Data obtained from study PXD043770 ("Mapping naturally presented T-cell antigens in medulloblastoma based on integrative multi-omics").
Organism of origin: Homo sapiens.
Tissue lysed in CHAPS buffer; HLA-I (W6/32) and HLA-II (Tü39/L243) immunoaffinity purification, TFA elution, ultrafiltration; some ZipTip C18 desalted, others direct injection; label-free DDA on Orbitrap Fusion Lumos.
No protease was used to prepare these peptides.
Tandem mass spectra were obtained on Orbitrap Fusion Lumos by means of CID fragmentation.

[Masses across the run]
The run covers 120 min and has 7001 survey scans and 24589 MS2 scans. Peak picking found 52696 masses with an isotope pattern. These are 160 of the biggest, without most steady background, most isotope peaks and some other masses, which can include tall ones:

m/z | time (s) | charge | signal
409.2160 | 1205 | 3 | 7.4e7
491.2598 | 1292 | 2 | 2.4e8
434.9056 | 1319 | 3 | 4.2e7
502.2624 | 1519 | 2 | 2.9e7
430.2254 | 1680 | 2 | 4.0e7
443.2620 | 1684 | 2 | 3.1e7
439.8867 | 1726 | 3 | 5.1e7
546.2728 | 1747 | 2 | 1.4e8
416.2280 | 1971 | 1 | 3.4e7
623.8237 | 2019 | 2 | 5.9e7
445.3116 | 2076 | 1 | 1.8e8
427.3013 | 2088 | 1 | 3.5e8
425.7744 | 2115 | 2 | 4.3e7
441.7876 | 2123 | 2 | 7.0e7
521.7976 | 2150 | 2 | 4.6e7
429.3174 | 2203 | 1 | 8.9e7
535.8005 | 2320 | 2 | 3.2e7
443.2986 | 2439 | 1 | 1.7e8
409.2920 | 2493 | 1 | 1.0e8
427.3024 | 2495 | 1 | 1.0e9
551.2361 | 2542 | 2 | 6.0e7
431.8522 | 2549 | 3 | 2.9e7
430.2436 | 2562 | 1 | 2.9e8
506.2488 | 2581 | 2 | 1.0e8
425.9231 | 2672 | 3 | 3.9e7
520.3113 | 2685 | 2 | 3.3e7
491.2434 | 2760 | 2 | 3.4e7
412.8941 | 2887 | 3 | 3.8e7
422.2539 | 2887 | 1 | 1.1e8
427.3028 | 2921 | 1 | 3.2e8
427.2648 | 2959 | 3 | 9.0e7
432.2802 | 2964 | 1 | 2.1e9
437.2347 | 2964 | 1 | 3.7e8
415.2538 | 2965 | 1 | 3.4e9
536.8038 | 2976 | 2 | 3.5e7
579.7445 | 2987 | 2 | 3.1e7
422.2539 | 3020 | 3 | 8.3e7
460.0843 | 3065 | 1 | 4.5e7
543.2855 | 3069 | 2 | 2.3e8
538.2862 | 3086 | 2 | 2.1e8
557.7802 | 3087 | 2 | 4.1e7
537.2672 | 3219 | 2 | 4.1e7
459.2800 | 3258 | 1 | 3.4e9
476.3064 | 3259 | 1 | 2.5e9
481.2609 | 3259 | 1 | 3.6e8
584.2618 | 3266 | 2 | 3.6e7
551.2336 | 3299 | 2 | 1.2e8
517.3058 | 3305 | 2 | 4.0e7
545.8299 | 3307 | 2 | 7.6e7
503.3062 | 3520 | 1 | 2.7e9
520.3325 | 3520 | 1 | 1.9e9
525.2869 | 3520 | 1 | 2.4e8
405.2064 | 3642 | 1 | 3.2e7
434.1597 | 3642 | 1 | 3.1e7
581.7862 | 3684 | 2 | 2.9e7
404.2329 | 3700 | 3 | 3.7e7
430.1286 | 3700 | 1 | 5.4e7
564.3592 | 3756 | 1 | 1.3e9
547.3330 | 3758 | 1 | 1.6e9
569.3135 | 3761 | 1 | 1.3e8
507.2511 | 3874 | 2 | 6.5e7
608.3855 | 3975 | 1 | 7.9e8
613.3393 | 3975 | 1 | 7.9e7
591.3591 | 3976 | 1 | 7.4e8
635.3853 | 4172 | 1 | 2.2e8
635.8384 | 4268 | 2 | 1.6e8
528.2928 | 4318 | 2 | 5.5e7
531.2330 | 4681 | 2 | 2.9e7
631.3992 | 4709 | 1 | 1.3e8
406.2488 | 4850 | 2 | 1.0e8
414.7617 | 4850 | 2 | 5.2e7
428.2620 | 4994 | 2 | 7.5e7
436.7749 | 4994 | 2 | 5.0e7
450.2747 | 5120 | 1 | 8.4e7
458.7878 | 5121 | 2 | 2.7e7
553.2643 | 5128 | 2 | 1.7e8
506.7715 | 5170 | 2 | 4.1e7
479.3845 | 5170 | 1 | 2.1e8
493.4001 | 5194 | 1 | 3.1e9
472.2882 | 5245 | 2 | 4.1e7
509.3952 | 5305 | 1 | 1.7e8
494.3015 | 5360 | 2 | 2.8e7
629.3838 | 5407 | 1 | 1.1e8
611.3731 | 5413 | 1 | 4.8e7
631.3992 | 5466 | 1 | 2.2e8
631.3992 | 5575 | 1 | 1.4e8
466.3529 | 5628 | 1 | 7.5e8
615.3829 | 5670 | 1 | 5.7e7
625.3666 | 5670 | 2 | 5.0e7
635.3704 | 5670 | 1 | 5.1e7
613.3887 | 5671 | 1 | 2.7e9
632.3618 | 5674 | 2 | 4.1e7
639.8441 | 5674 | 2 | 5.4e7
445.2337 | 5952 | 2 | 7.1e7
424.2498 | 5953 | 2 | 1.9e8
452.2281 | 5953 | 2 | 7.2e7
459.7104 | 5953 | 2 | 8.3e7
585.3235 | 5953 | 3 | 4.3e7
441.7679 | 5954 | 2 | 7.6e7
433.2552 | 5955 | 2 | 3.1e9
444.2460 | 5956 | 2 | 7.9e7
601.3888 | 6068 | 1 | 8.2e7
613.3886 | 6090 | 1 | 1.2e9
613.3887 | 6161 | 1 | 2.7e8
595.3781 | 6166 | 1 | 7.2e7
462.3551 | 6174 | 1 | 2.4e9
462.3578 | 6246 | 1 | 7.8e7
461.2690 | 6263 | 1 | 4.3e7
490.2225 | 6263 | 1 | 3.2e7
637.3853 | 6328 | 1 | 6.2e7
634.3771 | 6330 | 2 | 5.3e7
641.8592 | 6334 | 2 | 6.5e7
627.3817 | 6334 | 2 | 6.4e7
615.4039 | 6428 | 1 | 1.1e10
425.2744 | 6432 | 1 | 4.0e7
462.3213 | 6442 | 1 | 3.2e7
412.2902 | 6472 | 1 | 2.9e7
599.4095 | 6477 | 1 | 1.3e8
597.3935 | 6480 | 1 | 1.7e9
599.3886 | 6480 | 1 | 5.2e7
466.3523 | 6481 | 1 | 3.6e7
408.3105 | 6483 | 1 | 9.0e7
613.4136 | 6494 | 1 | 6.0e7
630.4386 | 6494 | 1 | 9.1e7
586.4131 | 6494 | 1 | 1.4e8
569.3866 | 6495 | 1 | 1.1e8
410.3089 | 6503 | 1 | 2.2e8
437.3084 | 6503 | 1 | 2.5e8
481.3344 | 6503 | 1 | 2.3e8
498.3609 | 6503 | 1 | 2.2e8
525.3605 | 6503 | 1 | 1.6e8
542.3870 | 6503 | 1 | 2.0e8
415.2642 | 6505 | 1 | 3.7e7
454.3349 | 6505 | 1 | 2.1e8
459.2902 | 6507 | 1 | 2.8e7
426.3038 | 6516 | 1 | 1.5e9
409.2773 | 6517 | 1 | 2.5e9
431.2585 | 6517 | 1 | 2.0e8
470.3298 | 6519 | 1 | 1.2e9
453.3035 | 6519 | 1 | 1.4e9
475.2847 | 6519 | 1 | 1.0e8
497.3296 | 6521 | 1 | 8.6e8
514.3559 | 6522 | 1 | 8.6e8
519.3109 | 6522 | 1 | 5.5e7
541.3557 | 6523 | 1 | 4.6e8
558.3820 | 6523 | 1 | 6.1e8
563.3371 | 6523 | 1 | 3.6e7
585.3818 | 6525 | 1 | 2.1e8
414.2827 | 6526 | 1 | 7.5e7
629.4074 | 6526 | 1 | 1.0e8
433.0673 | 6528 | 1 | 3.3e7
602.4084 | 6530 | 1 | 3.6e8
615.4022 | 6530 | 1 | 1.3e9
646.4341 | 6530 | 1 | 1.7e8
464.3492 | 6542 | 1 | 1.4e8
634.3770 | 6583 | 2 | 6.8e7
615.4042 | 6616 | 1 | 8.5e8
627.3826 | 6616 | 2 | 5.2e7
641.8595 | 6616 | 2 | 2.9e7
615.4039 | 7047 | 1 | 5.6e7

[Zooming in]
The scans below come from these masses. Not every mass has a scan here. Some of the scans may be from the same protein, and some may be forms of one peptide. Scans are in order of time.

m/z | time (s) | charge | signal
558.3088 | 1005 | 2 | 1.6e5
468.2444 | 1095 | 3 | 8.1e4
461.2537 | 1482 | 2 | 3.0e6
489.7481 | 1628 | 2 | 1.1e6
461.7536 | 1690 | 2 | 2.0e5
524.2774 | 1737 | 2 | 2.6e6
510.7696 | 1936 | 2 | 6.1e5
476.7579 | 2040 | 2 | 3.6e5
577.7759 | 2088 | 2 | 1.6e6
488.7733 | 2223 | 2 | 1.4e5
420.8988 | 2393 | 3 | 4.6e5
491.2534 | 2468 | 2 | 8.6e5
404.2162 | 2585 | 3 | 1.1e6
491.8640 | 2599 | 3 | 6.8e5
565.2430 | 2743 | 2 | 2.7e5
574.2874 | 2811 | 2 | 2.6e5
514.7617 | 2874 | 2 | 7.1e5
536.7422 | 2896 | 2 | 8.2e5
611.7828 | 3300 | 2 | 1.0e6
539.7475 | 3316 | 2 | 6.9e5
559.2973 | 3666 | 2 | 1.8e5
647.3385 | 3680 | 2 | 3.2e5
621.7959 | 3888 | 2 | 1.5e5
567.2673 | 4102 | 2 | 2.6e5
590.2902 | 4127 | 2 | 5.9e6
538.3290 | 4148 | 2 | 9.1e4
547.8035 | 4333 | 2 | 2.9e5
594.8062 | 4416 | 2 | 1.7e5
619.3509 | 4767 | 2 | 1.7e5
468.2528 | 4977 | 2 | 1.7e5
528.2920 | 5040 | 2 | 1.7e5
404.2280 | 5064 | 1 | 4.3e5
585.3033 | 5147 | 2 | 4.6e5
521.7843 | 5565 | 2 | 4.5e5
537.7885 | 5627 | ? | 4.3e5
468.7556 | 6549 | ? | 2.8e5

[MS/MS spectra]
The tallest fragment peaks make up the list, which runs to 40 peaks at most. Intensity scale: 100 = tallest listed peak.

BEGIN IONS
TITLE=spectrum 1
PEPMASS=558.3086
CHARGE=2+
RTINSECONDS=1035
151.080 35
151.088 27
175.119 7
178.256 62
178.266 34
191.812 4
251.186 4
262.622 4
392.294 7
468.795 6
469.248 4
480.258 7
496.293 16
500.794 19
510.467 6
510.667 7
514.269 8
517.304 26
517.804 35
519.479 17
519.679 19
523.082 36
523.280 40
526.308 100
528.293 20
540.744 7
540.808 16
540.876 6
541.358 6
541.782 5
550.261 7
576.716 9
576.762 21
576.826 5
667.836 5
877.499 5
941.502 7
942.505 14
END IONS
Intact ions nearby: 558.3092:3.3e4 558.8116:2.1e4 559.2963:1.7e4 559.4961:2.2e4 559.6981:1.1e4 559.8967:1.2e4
Labelled peaks: no ion series assigned
Candidate: unassigned

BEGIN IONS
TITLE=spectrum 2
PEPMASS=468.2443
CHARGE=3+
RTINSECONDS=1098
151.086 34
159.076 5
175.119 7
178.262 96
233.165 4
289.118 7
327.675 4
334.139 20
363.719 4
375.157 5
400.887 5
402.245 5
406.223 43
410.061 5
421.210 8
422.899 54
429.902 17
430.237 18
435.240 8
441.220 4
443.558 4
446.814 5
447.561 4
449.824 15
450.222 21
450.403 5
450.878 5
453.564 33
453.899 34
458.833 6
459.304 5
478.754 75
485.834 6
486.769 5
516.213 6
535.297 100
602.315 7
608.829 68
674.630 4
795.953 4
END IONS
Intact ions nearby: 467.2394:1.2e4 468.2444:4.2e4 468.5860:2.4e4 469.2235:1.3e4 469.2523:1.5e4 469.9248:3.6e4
Labelled peaks: 159.076 = a2 | 175.119 = y1 | 327.675 = y5^2 | 334.139 = b3 | 406.223 = y10^3 | 429.902 = y11^3 | 430.237 = y11^3 M+1 | 435.240 = y7^2 | 441.220 = y3 | 478.754 = y8^2 | 535.297 = y9^2 | 608.829 = y10^2
Candidate: DAFLSSKGRHER (prob. 0.99)
Protein: Leucine zipper protein 1 (LUZP1, Q86V48)

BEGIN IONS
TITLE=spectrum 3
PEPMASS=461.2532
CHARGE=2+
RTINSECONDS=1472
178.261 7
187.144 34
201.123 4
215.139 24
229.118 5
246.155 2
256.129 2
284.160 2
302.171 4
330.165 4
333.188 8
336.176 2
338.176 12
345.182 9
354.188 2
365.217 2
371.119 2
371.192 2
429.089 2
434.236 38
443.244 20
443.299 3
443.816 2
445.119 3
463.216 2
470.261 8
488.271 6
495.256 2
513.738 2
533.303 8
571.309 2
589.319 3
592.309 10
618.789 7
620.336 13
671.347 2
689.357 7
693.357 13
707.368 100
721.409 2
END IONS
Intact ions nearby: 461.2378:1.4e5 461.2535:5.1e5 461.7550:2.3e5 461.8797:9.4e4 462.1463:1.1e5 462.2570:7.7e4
Labelled peaks: 187.144 = a2 | 201.123 = internal LS | 215.139 = b2 | 246.155 = y2 | 284.160 = b3-18 | 302.171 = b3 | 333.188 = y3 | 345.182 = y7-18^2 | 354.188 = y7^2 | 371.192 = b4-18 | 434.236 = y4 | 470.261 = b5-18 | 488.271 = b5 | 533.303 = y5 | 571.309 = b6-18 | 589.319 = b6 | 620.336 = y6 | 689.357 = y7-18 | 707.368 = y7
Candidate: TLSSVTSAR (prob. 0.99)
Protein: Endothelial cell-selective adhesion molecule (ESAM, Q96AP7)

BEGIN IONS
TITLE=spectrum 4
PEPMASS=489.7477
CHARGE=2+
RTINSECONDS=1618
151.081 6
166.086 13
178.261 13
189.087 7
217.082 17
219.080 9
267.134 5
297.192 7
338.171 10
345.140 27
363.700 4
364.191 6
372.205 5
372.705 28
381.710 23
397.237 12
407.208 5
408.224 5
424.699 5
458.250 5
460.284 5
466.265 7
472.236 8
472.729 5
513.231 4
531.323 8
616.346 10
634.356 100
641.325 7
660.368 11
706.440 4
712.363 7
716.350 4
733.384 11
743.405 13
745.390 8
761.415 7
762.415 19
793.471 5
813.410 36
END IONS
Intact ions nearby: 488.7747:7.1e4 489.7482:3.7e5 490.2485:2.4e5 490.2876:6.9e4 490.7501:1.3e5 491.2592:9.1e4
Labelled peaks: 166.086 = y1 | 189.087 = a2 | 217.082 = b2 | 267.134 = y2 | 297.192 = internal PAK | 338.171 = y3 | 345.140 = b3 | 372.705 = y7-18^2 | 381.710 = y7^2 | 407.208 = b8^2 | 466.265 = y4 | 513.231 = b5 | 616.346 = y6-18 | 634.356 = y6 | 641.325 = b6 | 712.363 = b7 | 745.390 = y7-17 | 762.415 = y7 | 813.410 = b8
Candidate: SEQPAKATF (prob. 0.99)
Protein: Nuclear pore complex protein Nup153 (NUP153, P49790)
Likely also present: M(+15.99)ATEAARTL, charge 2, m/z 490.25; its peaks: 219.080 = b2 | 460.284 = y4 | 531.323 = y5 | 660.368 = y6 | 761.415 = y7

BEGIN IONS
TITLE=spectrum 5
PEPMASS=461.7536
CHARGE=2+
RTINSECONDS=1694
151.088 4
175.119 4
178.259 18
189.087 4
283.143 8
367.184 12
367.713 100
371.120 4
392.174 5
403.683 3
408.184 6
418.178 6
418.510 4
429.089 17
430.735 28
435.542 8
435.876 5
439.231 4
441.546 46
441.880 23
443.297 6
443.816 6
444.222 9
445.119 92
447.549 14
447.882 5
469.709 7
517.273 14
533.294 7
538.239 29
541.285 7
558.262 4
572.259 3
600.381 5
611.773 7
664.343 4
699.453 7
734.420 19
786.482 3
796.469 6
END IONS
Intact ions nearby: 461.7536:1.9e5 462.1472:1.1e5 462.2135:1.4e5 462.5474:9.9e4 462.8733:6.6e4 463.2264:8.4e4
Labelled peaks: 175.119 = y1 | 189.087 = b2 | 367.713 = y6^2 | 439.231 = y3 | 734.420 = y6
Candidate: TSPVVYTR (prob. 0.65); or something unlisted (prob. 0.35)
Protein: Nuclear pore complex protein Nup153 (NUP153, P49790), if the peptide is right

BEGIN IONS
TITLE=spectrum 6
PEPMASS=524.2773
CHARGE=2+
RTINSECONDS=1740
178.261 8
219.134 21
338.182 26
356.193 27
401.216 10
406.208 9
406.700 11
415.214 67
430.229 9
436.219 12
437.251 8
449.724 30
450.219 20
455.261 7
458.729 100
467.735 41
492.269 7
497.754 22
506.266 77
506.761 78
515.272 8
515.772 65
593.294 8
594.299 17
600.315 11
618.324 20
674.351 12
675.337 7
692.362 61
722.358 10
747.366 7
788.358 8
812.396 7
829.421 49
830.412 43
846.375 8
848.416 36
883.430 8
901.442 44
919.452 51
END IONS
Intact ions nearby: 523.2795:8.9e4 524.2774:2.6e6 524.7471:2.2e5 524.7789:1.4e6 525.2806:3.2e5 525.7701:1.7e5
Labelled peaks: 219.134 = y2 | 338.182 = y3-18 | 356.193 = y3 | 406.208 = b7-18^2 | 406.700 = b7-17^2 | 415.214 = b7^2 | 430.229 = b4 | 437.251 = y4-18 | 449.724 = b8-18^2 | 450.219 = b8-17^2 | 455.261 = y4 | 458.729 = b8^2 | 515.272 = prec-18^2 | 593.294 = b5 | 600.315 = y5-18 | 618.324 = y5 | 674.351 = b6-18 | 675.337 = b6-17 | 692.362 = b6 | 747.366 = y6 | 812.396 = b7-17 | 829.421 = b7 | 830.412 = y7-18 | 848.416 = y7 | 901.442 = y8-18 | 919.452 = y8
Candidate: KATEYVHSL (prob. 0.99)
Protein: N-myc proto-oncogene protein (MYCN, P04198)

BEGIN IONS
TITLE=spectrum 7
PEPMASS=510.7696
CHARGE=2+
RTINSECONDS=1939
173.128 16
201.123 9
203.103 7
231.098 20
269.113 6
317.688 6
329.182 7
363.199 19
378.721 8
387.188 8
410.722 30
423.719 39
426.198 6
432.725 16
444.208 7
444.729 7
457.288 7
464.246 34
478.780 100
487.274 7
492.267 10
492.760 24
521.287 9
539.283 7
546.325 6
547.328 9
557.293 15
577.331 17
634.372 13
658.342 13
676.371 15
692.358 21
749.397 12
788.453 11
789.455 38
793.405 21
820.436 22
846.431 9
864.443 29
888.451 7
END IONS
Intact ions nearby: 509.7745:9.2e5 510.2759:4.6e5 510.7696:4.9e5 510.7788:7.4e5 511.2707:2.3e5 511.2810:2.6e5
Labelled peaks: 329.182 = b4 | 363.199 = y3 | 423.719 = y8-18^2 | 426.198 = b5-18 | 432.725 = y8^2 | 444.208 = b5 | 464.246 = y4 | 539.283 = b6-18 | 557.293 = b6 | 577.331 = y5 | 658.342 = b7 | 692.358 = y6 | 793.405 = y7 | 864.443 = y8
Candidate: GVATDITSTR (prob. 0.99)
Protein: Zinc finger CCCH-type antiviral protein 1 (ZC3HAV1, Q7Z2W4)
Likely also present: SLADIM(+15.99)AKR, charge 2, m/z 510.78; its peaks: 201.123 = b2 | 387.188 = b4 | 521.287 = y4 | 634.372 = y5 | 749.397 = y6 | 820.436 = y7

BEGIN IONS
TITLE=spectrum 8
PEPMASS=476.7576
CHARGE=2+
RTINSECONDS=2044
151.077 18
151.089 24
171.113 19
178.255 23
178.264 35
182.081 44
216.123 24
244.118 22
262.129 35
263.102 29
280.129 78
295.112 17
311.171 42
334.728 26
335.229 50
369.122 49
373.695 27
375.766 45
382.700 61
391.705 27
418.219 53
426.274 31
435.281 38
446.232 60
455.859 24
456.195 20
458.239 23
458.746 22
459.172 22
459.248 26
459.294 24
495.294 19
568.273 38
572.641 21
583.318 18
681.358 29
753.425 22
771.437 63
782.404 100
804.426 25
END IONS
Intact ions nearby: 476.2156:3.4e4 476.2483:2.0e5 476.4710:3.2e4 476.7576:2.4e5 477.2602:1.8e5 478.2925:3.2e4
Labelled peaks: 171.113 = b2 | 182.081 = y1 | 382.700 = y6-18^2 | 391.705 = y6^2 | 418.219 = y7-18^2 | 568.273 = y4 | 681.358 = y5 | 753.425 = b7-18 | 771.437 = b7 | 782.404 = y6
Candidate: VATLRETY (prob. 0.98)
Protein: Albumin (ALB, P02768)

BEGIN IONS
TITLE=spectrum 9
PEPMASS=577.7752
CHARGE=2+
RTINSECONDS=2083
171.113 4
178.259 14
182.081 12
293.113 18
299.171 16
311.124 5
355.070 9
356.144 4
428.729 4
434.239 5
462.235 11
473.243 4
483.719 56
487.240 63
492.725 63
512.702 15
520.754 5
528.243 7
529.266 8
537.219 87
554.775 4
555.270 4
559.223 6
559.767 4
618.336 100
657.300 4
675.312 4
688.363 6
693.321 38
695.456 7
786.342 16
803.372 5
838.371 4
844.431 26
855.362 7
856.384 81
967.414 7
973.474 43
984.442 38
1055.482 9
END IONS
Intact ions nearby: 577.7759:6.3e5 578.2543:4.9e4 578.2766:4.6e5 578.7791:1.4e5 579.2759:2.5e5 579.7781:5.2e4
Labelled peaks: 171.113 = b2 | 182.081 = y1 | 293.113 = y2-18 | 299.171 = b3 | 311.124 = y2 | 356.144 = internal PEE | 434.239 = a4 | 462.235 = b4 | 483.719 = y7-18^2 | 487.240 = b8^2 | 492.725 = y7^2 | 528.243 = y8^2 | 537.219 = y4 | 618.336 = b5 | 675.312 = y5-18 | 693.321 = y5 | 838.371 = y6-18 | 844.431 = b7 | 856.384 = y6 | 967.414 = y7-17 | 973.474 = b8 | 984.442 = y7 | 1055.482 = y8
Candidate: VAQYRPEEY (prob. 0.99)
Protein: Disks large homolog 1 (DLG1, Q12959) (or a close relative)

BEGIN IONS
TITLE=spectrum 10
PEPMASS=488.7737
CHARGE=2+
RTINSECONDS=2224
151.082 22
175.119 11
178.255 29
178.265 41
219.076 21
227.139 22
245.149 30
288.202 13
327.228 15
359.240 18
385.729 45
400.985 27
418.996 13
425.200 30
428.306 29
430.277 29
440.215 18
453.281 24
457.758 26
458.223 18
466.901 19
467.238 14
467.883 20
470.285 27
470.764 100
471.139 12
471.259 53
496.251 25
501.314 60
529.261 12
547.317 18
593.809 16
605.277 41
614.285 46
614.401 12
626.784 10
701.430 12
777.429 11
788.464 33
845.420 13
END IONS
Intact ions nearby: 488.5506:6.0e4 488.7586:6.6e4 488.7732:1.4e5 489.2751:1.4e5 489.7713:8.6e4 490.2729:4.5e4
Labelled peaks: 175.119 = y1 | 288.202 = y2 | 359.240 = y3 | 385.729 = y8-18^2 | 430.277 = y4 | 458.223 = b5-18 | 501.314 = y5 | 529.261 = b6-18 | 614.401 = y6 | 701.430 = y7 | 788.464 = y8
Candidate: TSSSLAAALR (prob. 0.99)
Protein: Caskin-2 (CASKIN2, Q8WXE0)

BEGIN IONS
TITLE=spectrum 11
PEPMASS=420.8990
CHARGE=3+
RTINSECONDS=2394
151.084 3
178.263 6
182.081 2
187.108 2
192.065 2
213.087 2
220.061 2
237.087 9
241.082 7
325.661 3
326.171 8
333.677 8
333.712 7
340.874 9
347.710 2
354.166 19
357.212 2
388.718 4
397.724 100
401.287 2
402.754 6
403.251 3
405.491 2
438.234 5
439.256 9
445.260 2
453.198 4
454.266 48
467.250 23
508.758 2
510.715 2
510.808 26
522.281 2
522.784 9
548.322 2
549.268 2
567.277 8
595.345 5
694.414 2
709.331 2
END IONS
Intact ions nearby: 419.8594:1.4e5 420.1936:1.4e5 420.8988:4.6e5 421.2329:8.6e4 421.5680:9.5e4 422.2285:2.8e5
Labelled peaks: 182.081 = y1 | 213.087 = a2 | 241.082 = b2 | 326.171 = a3 | 333.677 = y5^2 | 340.874 = y8^3 | 347.710 = b6^2 | 354.166 = b3 | 357.212 = internal KVE | 388.718 = y6-18^2 | 397.724 = y6^2 | 438.234 = y3 | 439.256 = a4 | 445.260 = y7-18^2 | 454.266 = y7^2 | 467.250 = b4 | 510.808 = y8^2 | 549.268 = y4-18 | 567.277 = y4 | 595.345 = b5 | 694.414 = b6
Candidate: (-17.03)-QELIKVEQKY (prob. 0.50); or (-17.03)-QELIKEVQKY (prob. 0.20); or something unlisted (prob. 0.30)

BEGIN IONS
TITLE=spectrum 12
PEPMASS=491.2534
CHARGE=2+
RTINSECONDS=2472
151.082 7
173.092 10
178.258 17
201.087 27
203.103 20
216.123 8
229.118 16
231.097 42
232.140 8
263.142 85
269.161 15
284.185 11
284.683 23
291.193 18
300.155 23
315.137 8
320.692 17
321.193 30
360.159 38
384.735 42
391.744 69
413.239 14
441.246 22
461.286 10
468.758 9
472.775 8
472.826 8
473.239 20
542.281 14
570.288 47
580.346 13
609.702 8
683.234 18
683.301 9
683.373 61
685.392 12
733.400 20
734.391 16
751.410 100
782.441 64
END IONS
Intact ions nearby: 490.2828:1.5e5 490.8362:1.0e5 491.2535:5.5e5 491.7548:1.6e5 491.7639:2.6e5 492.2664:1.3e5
Labelled peaks: 203.103 = a2 | 231.097 = b2 | 269.161 = y2 | 461.286 = y4-18 | 580.346 = y5 | 733.400 = y7-18 | 734.391 = y7-17 | 751.410 = y7
Candidate: TEGNTPLHL (prob. 0.90)
Protein: 26S proteasome non-ATPase regulatory subunit 10 (PSMD10, O75832)
Likely also present: AEVLEAHTI, charge 2, m/z 491.76; its peaks: 201.087 = b2 | 300.155 = b3 | 413.239 = b4 | 441.246 = y4 | 542.281 = b5 | 570.288 = y5 | 683.373 = y6 | 782.441 = y7

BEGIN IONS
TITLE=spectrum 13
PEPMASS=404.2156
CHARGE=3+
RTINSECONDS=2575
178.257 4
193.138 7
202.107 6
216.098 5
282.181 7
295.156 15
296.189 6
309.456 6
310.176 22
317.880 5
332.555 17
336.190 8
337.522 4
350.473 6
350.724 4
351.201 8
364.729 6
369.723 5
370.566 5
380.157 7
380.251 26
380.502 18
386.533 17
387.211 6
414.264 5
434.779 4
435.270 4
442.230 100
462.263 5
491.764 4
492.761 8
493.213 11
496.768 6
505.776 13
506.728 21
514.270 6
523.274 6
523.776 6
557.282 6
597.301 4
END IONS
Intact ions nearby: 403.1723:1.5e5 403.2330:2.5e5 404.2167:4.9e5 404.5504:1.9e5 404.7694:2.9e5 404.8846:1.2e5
Labelled peaks: 296.189 = y4^2 | 337.522 = y8^3 | 369.723 = y5^2 | 435.270 = y3 | 462.263 = y7^2 | 505.776 = y8^2
Candidate: EASQGFRFLR (prob. 0.90)
Protein: E3 ubiquitin-protein ligase MARCHF7 (MARCHF7, Q9H992)

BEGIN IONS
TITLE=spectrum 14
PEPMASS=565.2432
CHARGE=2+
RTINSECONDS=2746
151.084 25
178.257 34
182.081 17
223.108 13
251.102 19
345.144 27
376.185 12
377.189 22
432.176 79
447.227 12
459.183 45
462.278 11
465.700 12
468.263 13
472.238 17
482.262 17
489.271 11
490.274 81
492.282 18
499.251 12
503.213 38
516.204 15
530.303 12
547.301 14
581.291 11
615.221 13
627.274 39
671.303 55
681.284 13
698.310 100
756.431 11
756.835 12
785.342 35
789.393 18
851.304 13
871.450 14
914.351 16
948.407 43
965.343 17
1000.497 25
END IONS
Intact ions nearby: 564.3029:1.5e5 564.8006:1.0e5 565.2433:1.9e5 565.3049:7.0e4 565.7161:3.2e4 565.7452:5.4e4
Labelled peaks: 182.081 = y1 | 223.108 = internal SY-28 | 251.102 = internal SY | 345.144 = b3 | 432.176 = y3 | 459.183 = b4 | 503.213 = y4 | 627.274 = b6 | 671.303 = y6 | 681.284 = b7-17 | 698.310 = b7 | 785.342 = b8 | 948.407 = b9
Candidate: SEQNPAASYY (prob. 0.99)
Protein: F-BAR domain only protein 2 (FCHO2, Q0JRZ9)

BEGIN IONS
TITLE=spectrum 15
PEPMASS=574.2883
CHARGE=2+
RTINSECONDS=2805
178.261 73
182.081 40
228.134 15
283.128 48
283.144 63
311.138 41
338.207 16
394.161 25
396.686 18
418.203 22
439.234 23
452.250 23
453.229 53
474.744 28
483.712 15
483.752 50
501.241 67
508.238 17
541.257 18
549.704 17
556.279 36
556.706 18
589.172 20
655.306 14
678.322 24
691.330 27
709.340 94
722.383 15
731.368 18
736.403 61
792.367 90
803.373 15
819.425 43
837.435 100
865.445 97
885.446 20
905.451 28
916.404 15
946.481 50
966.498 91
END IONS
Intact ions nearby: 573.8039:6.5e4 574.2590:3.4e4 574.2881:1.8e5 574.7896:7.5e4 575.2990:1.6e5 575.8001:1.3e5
Labelled peaks: 182.081 = y1 | 283.128 = y2 | 283.144 = a2 | 311.138 = b2 | 394.161 = y3-18 | 439.234 = b3 | 474.744 = b8-18^2 | 483.752 = b8^2 | 691.330 = y6-18 | 709.340 = y6 | 736.403 = b6 | 819.425 = y7-18 | 837.435 = y7 | 865.445 = b7 | 966.498 = b8
Candidate: YFKPTVETY (prob. 0.99)
Protein: Tigger transposable element-derived protein 1 (TIGD1, Q96MW7)

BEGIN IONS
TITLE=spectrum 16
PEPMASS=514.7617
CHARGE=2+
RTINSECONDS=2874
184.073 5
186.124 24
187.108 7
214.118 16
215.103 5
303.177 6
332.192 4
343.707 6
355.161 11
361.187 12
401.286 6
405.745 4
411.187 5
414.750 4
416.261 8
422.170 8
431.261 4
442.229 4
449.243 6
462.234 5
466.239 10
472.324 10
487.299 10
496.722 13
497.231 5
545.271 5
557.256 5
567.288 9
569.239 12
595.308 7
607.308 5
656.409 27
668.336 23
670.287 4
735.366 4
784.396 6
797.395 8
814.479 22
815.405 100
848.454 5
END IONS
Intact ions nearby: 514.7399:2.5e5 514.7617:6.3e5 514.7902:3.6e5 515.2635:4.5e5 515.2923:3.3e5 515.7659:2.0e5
Labelled peaks: 186.124 = a2 | 214.118 = b2 | 361.187 = b3 | 462.234 = b4 | 466.239 = y4 | 545.271 = b5-18 | 567.288 = y5 | 668.336 = y6 | 797.395 = y7-18 | 815.405 = y7
Candidate: NVFTTGFSR (prob. 0.99)
Protein: Coronin-1C (CORO1C, Q9ULV4)
Likely also present: DVSAPSAILR, charge 2, m/z 514.79; its peaks: 215.103 = b2 | 401.286 = y3 | 472.324 = y4 | 557.256 = b6 | 656.409 = y6 | 814.479 = y8

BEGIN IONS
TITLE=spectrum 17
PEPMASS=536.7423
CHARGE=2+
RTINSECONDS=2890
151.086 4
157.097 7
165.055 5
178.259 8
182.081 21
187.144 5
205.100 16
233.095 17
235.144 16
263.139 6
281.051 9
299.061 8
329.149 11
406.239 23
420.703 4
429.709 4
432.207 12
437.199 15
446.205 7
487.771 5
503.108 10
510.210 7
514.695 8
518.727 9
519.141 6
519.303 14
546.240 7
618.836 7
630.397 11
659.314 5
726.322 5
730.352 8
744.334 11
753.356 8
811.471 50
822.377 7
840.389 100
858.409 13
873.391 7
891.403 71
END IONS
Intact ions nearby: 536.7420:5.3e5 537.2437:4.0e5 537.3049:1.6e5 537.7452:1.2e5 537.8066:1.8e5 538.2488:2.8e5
Labelled peaks: 182.081 = y1 | 205.100 = a2 | 233.095 = b2 | 329.149 = y2 | 437.199 = b8-18^2 | 446.205 = b8^2 | 726.322 = b7-18 | 744.334 = b7 | 753.356 = y6 | 822.377 = y7-18 | 840.389 = y7 | 873.391 = b8-18 | 891.403 = b8
Candidate: TMSSSHLFY (prob. 0.99)
Protein: Insulin-like growth factor 1 (IGF1, P05019)

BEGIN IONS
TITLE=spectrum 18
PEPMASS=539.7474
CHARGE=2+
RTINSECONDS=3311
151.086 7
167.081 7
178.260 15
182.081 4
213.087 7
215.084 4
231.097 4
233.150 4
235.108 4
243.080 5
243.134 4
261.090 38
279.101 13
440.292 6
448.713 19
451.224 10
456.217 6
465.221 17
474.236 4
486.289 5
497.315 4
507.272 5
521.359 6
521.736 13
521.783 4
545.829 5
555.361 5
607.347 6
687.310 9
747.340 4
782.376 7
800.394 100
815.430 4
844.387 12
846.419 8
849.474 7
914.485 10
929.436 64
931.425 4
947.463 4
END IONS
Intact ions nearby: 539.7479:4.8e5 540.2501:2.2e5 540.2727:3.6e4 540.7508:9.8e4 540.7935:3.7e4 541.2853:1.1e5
Labelled peaks: 235.108 = b2 | 243.134 = internal IE | 261.090 = y2-18 | 279.101 = y2 | 456.217 = b8-18^2 | 465.221 = b8^2 | 687.310 = b6 | 782.376 = b7-18 | 800.394 = b7 | 844.387 = y7 | 929.436 = b8 | 931.425 = y8
Candidate: FSSDHLIEM (prob. 0.99)
Protein: Unconventional myosin-Ib (MYO1B, O43795)

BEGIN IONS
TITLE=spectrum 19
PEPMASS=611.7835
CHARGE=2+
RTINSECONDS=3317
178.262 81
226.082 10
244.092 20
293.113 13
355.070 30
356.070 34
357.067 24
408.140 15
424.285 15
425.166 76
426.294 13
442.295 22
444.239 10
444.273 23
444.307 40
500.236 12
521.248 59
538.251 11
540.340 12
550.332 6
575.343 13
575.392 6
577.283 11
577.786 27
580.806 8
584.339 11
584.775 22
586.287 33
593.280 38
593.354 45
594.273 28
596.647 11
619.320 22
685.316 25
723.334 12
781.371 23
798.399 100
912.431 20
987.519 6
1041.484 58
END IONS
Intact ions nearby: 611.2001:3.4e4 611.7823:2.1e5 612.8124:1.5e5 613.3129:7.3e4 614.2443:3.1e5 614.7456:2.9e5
Labelled peaks: 293.113 = y2-18 | 408.140 = y3-17 | 425.166 = y3 | 500.236 = b4 | 538.251 = y4 | 685.316 = b6 | 723.334 = y6 | 781.371 = b7-17 | 798.399 = b7 | 1041.484 = b9
Candidate: QEIENAINEY (prob. 0.99)
Protein: FERM domain-containing protein 4B (FRMD4B, Q9Y2L6)

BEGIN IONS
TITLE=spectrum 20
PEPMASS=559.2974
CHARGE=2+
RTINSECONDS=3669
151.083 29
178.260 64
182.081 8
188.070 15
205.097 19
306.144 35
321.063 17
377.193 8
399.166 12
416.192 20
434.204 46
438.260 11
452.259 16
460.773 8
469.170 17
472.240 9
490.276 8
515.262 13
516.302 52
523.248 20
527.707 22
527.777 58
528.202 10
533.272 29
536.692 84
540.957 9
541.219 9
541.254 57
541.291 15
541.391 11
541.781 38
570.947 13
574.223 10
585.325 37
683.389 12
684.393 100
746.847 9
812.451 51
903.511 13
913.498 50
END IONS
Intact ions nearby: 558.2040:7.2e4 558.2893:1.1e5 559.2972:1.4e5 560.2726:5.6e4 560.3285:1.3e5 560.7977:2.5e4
Labelled peaks: 205.097 = y1 | 306.144 = y2 | 416.192 = y3-18 | 434.204 = y3 | 472.240 = b4 | 515.262 = y4-18 | 533.272 = y4 | 585.325 = b5 | 684.393 = b6 | 812.451 = b7 | 913.498 = b8
Candidate: KDLDLVQTW (prob. 0.99)
Protein: Microtubule-actin cross-linking factor 1, isoforms 1/2/3/4/5 (MACF1, Q9UPN3)

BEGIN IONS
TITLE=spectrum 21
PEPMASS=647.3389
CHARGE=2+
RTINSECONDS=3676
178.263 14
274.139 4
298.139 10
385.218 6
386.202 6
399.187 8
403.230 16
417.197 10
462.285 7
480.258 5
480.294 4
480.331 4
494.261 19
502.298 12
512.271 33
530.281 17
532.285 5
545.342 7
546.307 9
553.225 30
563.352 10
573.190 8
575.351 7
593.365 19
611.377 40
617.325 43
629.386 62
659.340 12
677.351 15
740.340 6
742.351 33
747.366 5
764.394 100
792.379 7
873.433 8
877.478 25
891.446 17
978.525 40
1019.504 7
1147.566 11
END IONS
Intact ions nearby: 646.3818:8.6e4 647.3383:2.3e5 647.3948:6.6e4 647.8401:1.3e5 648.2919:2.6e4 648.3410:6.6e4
Labelled peaks: 298.139 = b3-18 | 385.218 = y3-18 | 386.202 = y3-17 | 399.187 = b4-18 | 403.230 = y3 | 417.197 = b4 | 502.298 = y4 | 512.271 = b5-18 | 530.281 = b5 | 546.307 = y9^2 | 617.325 = y5 | 659.340 = b6-18 | 677.351 = b6 | 747.366 = y6-17 | 764.394 = y6 | 792.379 = b7 | 873.433 = b8-18 | 877.478 = y7 | 891.446 = b8 | 978.525 = y8 | 1019.504 = b9 | 1147.566 = b10
Candidate: DSITLFDVQQK (prob. 0.99)
Protein: Coatomer subunit alpha (COPA, P53621)

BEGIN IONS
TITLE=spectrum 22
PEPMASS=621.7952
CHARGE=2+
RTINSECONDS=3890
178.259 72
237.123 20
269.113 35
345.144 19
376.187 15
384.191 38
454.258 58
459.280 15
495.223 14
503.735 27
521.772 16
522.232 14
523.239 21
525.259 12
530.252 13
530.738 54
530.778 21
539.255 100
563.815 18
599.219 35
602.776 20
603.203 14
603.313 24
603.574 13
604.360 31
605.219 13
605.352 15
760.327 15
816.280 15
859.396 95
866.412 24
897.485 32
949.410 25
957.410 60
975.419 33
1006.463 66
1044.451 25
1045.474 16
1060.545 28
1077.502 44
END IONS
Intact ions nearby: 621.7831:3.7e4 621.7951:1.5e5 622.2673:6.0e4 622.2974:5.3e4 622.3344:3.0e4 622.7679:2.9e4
Labelled peaks: 237.123 = y2 | 384.191 = y3 | 495.223 = b9-17^2 | 503.735 = b9^2 | 530.252 = b10-18^2 | 530.738 = b10-17^2 | 539.255 = b10^2 | 760.327 = b7 | 859.396 = b8 | 1006.463 = b9 | 1077.502 = b10
Candidate: KEMNADAVFAF (prob. 0.99)
Protein: Bifunctional 3'-phosphoadenosine 5'-phosphosulfate synthase 2 (PAPSS2, O95340)

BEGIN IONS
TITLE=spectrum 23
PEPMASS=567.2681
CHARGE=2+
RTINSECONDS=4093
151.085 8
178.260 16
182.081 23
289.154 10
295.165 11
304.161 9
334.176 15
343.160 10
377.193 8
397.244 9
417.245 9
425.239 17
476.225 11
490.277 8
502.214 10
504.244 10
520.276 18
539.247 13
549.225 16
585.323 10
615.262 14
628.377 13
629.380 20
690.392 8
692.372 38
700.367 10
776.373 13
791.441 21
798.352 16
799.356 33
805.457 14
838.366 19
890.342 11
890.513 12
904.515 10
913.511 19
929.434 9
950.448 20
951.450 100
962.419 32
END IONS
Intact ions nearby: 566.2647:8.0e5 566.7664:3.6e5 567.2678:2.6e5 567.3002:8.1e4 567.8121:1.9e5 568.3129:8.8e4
Labelled peaks: 776.373 = y6 | 929.434 = b8
Candidate: DEIFLHSSW (prob. 0.90)
Protein: Inactive cytidine monophosphate-N-acetylneuraminic acid hydroxylase (CMAHP, Q9Y471)

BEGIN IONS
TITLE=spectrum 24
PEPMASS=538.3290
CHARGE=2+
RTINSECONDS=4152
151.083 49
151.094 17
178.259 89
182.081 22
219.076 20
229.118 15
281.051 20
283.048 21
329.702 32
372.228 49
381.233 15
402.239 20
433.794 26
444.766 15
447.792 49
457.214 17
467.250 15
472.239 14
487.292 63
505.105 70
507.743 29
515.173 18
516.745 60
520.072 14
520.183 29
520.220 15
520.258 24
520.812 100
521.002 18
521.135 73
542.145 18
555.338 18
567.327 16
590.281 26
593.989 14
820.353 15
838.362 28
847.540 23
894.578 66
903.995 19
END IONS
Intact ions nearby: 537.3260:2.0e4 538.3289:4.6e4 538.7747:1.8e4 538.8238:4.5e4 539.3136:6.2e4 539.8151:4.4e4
Labelled peaks: 182.081 = y1 | 229.118 = b2 | 447.792 = b8^2 | 847.540 = y7 | 894.578 = b8
Candidate: VEVRLLLAY (prob. 0.40); or VEVAIRLLY (prob. 0.20); or something unlisted (prob. 0.40)

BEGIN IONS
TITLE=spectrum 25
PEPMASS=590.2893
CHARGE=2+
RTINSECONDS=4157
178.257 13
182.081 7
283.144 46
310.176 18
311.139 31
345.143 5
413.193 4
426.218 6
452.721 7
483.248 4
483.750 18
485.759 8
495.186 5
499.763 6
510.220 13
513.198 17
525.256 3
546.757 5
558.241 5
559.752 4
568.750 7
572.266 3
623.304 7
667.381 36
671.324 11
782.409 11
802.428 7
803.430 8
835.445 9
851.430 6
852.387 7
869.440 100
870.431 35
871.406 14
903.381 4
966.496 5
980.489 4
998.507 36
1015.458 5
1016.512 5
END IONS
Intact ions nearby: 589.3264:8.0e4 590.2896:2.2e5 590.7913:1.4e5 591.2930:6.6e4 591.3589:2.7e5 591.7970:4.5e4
Labelled peaks: 182.081 = y1 | 283.144 = a2 | 310.176 = y2 | 311.139 = b2 | 426.218 = y7-18^2 | 495.186 = b4-18 | 513.198 = b4 | 667.381 = y5 | 782.409 = y6 | 851.430 = y7-18 | 852.387 = b7-18 | 869.440 = y7 | 980.489 = b8-18 | 998.507 = b8 | 1016.512 = y8
Candidate: YFSDPFLKY (prob. 0.99)
Protein: Serum paraoxonase/arylesterase 2 (PON2, Q15165)

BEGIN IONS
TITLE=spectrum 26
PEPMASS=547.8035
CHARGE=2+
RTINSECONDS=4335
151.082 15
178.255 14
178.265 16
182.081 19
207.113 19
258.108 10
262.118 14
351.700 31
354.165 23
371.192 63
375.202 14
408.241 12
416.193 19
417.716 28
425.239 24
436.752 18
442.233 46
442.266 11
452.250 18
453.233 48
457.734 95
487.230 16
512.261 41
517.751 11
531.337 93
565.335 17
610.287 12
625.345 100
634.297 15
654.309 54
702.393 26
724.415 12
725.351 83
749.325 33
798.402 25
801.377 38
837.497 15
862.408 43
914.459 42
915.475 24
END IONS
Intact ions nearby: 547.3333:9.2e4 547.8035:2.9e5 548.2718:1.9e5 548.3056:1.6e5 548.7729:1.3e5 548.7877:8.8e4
Labelled peaks: 258.108 = b2 | 262.118 = y2 | 351.700 = b6-18^2 | 354.165 = b3-17 | 371.192 = b3 | 375.202 = y3 | 408.241 = b7-18^2 | 436.752 = b8-18^2 | 452.250 = b4-18 | 453.233 = b4-17 | 512.261 = y4 | 565.335 = b5-18 | 625.345 = y5 | 702.393 = b6-18 | 724.415 = y6 | 837.497 = y7
Candidate: QELVIHIGW (prob. 0.99)
Protein: Phosphorylase b kinase regulatory subunit beta (PHKB, Q93100)
Likely also present: QEIPGEFIY, charge 2, m/z 548.27; its peaks: 182.081 = y1 | 442.233 = y3 | 654.309 = b6 | 725.351 = y6 | 801.377 = b7 | 914.459 = b8

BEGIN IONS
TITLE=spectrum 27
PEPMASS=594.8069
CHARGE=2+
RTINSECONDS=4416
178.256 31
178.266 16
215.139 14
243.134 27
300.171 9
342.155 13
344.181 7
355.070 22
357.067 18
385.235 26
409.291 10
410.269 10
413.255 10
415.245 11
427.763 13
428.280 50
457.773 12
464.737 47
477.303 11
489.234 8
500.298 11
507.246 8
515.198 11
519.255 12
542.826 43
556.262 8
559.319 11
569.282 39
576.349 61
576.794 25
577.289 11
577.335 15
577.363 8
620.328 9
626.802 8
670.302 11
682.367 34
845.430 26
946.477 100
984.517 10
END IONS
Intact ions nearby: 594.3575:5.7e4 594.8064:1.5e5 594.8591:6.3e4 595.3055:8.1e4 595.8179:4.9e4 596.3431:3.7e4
Labelled peaks: 215.139 = a2 | 243.134 = b2 | 342.155 = y2 | 344.181 = b3 | 464.737 = y7-18^2 | 489.234 = b4-18 | 507.246 = b4 | 569.282 = y4 | 620.328 = b5 | 682.367 = y5 | 845.430 = y6 | 946.477 = y7 | 984.517 = b8
Candidate: LETYLNLHW (prob. 0.99)
Protein: Serum paraoxonase/arylesterase 2 (PON2, Q15165)

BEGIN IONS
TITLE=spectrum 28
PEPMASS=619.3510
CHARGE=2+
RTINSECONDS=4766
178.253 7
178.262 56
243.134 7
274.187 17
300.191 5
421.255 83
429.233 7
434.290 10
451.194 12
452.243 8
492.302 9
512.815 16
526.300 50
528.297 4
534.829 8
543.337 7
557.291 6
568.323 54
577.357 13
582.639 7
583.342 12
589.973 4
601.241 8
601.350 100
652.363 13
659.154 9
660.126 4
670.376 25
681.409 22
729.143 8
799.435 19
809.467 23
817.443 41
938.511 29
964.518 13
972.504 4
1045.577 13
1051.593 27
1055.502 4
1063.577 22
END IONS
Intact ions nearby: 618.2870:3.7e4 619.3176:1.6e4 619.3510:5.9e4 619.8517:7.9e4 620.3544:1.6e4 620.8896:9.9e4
Labelled peaks: 243.134 = internal IE | 274.187 = y2 | 300.191 = b3 | 421.255 = y3 | 429.233 = b4 | 526.300 = y8^2 | 557.291 = b5 | 568.323 = y4 | 652.363 = b6-18 | 670.376 = b6 | 681.409 = y5 | 799.435 = b7-18 | 809.467 = y6 | 817.443 = b7 | 938.511 = y7 | 964.518 = b8 | 1045.577 = b9-18 | 1051.593 = y8 | 1063.577 = b9
Candidate: SVIEQLFFVR (prob. 0.99)
Protein: COUP transcription factor 2 (NR2F2, P24468) (or a close relative)

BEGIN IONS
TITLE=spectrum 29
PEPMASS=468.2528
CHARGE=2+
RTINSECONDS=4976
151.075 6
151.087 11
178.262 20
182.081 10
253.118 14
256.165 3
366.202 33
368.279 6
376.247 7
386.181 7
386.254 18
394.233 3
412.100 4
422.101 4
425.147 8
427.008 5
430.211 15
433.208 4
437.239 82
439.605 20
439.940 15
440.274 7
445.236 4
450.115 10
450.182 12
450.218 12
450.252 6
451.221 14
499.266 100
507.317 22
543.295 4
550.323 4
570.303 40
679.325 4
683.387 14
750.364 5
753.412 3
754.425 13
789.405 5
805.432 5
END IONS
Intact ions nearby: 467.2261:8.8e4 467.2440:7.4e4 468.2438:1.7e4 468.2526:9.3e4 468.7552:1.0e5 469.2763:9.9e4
Labelled peaks: 182.081 = y1 | 253.118 = y2 | 256.165 = internal ALA | 366.202 = y3 | 386.181 = b4 | 437.239 = y4 | 499.266 = b5 | 550.323 = y5 | 570.303 = b6 | 683.387 = b7 | 754.425 = b8
Candidate: GAWALALAY (prob. 0.99)
Protein: Phosphorylase b kinase regulatory subunit beta (PHKB, Q93100)

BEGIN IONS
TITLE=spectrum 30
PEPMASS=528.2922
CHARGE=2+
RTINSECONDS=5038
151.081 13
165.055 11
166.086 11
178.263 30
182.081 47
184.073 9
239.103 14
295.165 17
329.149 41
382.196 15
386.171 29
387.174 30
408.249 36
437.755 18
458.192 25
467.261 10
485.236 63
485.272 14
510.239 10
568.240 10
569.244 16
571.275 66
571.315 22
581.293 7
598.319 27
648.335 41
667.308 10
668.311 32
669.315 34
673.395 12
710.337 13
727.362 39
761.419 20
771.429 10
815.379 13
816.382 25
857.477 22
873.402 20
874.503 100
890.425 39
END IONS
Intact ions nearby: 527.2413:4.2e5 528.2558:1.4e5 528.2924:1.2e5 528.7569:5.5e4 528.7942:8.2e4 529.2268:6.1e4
Labelled peaks: 182.081 = y1 | 295.165 = y2 | 408.249 = y3 | 467.261 = b5-18 | 485.272 = b5 | 571.315 = y4 | 648.335 = b6 | 761.419 = b7 | 771.429 = y6 | 857.477 = b8-17 | 874.503 = b8
Candidate: NAVSLYLLY (prob. 0.99)
Protein: Phosphorylase b kinase regulatory subunit beta (PHKB, Q93100)
Likely also present: FFTGDVFGY, charge 2, m/z 526.74; its peaks: 239.103 = y2 | 386.171 = y3 | 485.236 = y4 | 568.240 = b5 | 667.308 = b6

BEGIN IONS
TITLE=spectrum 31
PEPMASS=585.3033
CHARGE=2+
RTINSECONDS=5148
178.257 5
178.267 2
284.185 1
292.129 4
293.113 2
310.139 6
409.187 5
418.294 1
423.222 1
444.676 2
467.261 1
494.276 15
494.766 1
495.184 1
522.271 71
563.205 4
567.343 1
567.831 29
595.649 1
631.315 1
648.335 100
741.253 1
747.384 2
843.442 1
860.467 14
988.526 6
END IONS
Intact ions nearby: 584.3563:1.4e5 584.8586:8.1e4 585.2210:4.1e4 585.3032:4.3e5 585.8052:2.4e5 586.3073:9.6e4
Labelled peaks: 292.129 = y2-18 | 293.113 = y2-17 | 310.139 = y2 | 409.187 = b3 | 423.222 = y3 | 467.261 = internal PQIQ | 494.276 = a4 | 522.271 = b4 | 648.335 = y5 | 747.384 = b6 | 843.442 = b7-17 | 860.467 = b7 | 988.526 = b8
Candidate: FFNIPQIQY (prob. 0.99)
Protein: Small ribosomal subunit protein mS25 (MRPS25, P82663)

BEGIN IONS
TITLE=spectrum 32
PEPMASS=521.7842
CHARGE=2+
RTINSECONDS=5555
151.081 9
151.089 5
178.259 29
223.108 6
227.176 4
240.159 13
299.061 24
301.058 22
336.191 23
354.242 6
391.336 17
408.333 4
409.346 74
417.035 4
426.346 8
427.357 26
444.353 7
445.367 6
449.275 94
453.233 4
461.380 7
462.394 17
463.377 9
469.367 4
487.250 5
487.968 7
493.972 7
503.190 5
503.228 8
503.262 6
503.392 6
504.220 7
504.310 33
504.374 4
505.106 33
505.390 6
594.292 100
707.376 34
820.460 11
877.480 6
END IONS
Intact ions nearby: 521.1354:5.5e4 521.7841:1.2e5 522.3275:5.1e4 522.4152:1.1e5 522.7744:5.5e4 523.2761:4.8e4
Labelled peaks: 223.108 = y2 | 336.191 = y3 | 449.275 = y4 | 594.292 = b5 | 707.376 = b6 | 820.460 = b7 | 877.480 = b8
Candidate: YYPGIILGF (prob. 0.99)
Protein: Transmembrane protein 255B (TMEM255B, Q8WV15)

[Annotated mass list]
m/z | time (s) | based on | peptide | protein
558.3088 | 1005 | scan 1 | unknown | -
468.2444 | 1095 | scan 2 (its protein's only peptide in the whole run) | DAFLSSKGRHER | LUZP1 (rests on one peptide)
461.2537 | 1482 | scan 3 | TLSSVTSAR | ESAM
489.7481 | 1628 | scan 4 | SEQPAKATF | NUP153
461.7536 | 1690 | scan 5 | TSPVVYTR (uncertain) | NUP153, if the peptide is right
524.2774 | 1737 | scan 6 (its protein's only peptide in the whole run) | KATEYVHSL | MYCN (rests on one peptide)
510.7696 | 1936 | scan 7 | GVATDITSTR | ZC3HAV1
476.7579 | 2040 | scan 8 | VATLRETY | ALB
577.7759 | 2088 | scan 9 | VAQYRPEEY | DLG1 (or a close relative)
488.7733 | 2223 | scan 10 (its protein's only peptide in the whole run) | TSSSLAAALR | CASKIN2 (rests on one peptide)
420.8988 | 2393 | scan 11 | (-17.03)-QELIKVEQKY (uncertain) | -
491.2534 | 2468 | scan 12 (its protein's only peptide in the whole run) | TEGNTPLHL | PSMD10 (rests on one peptide)
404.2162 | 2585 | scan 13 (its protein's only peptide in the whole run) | EASQGFRFLR | MARCHF7 (rests on one peptide)
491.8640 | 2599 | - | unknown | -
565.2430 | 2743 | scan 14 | SEQNPAASYY | FCHO2
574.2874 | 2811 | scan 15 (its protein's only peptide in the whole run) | YFKPTVETY | TIGD1 (rests on one peptide)
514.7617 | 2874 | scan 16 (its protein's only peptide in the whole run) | NVFTTGFSR | CORO1C (rests on one peptide)
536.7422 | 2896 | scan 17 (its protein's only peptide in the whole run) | TMSSSHLFY | IGF1 (rests on one peptide)
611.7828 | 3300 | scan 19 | QEIENAINEY | FRMD4B
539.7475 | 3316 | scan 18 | FSSDHLIEM | MYO1B
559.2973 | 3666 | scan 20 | KDLDLVQTW | MACF1
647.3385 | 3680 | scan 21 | DSITLFDVQQK | COPA
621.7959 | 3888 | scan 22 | KEMNADAVFAF | PAPSS2
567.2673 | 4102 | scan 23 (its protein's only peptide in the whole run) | DEIFLHSSW | CMAHP (rests on one peptide)
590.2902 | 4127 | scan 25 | YFSDPFLKY | PON2
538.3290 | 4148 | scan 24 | VEVRLLLAY (only a guess) | -
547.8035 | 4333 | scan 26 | QELVIHIGW | PHKB
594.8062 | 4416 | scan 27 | LETYLNLHW | PON2
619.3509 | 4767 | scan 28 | SVIEQLFFVR | NR2F2 (or a close relative)
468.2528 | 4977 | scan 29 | GAWALALAY | PHKB
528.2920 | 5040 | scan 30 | NAVSLYLLY | PHKB
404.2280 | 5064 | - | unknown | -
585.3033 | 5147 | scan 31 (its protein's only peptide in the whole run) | FFNIPQIQY | MRPS25 (rests on one peptide)
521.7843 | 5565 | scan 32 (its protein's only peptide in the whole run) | YYPGIILGF | TMEM255B (rests on one peptide)
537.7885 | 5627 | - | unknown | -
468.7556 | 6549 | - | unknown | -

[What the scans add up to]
- Scans 25 and 27: 2 peptides of Serum paraoxonase/arylesterase 2 (PON2, Q15165). These scans cover residues 184-201 of its 354 residues.
- Scans 26, 29 and 30: 3 peptides of Phosphorylase b kinase regulatory subunit beta (PHKB, Q93100). These scans cover residues 93-101, 173-181 and 851-859 of its 1093 residues.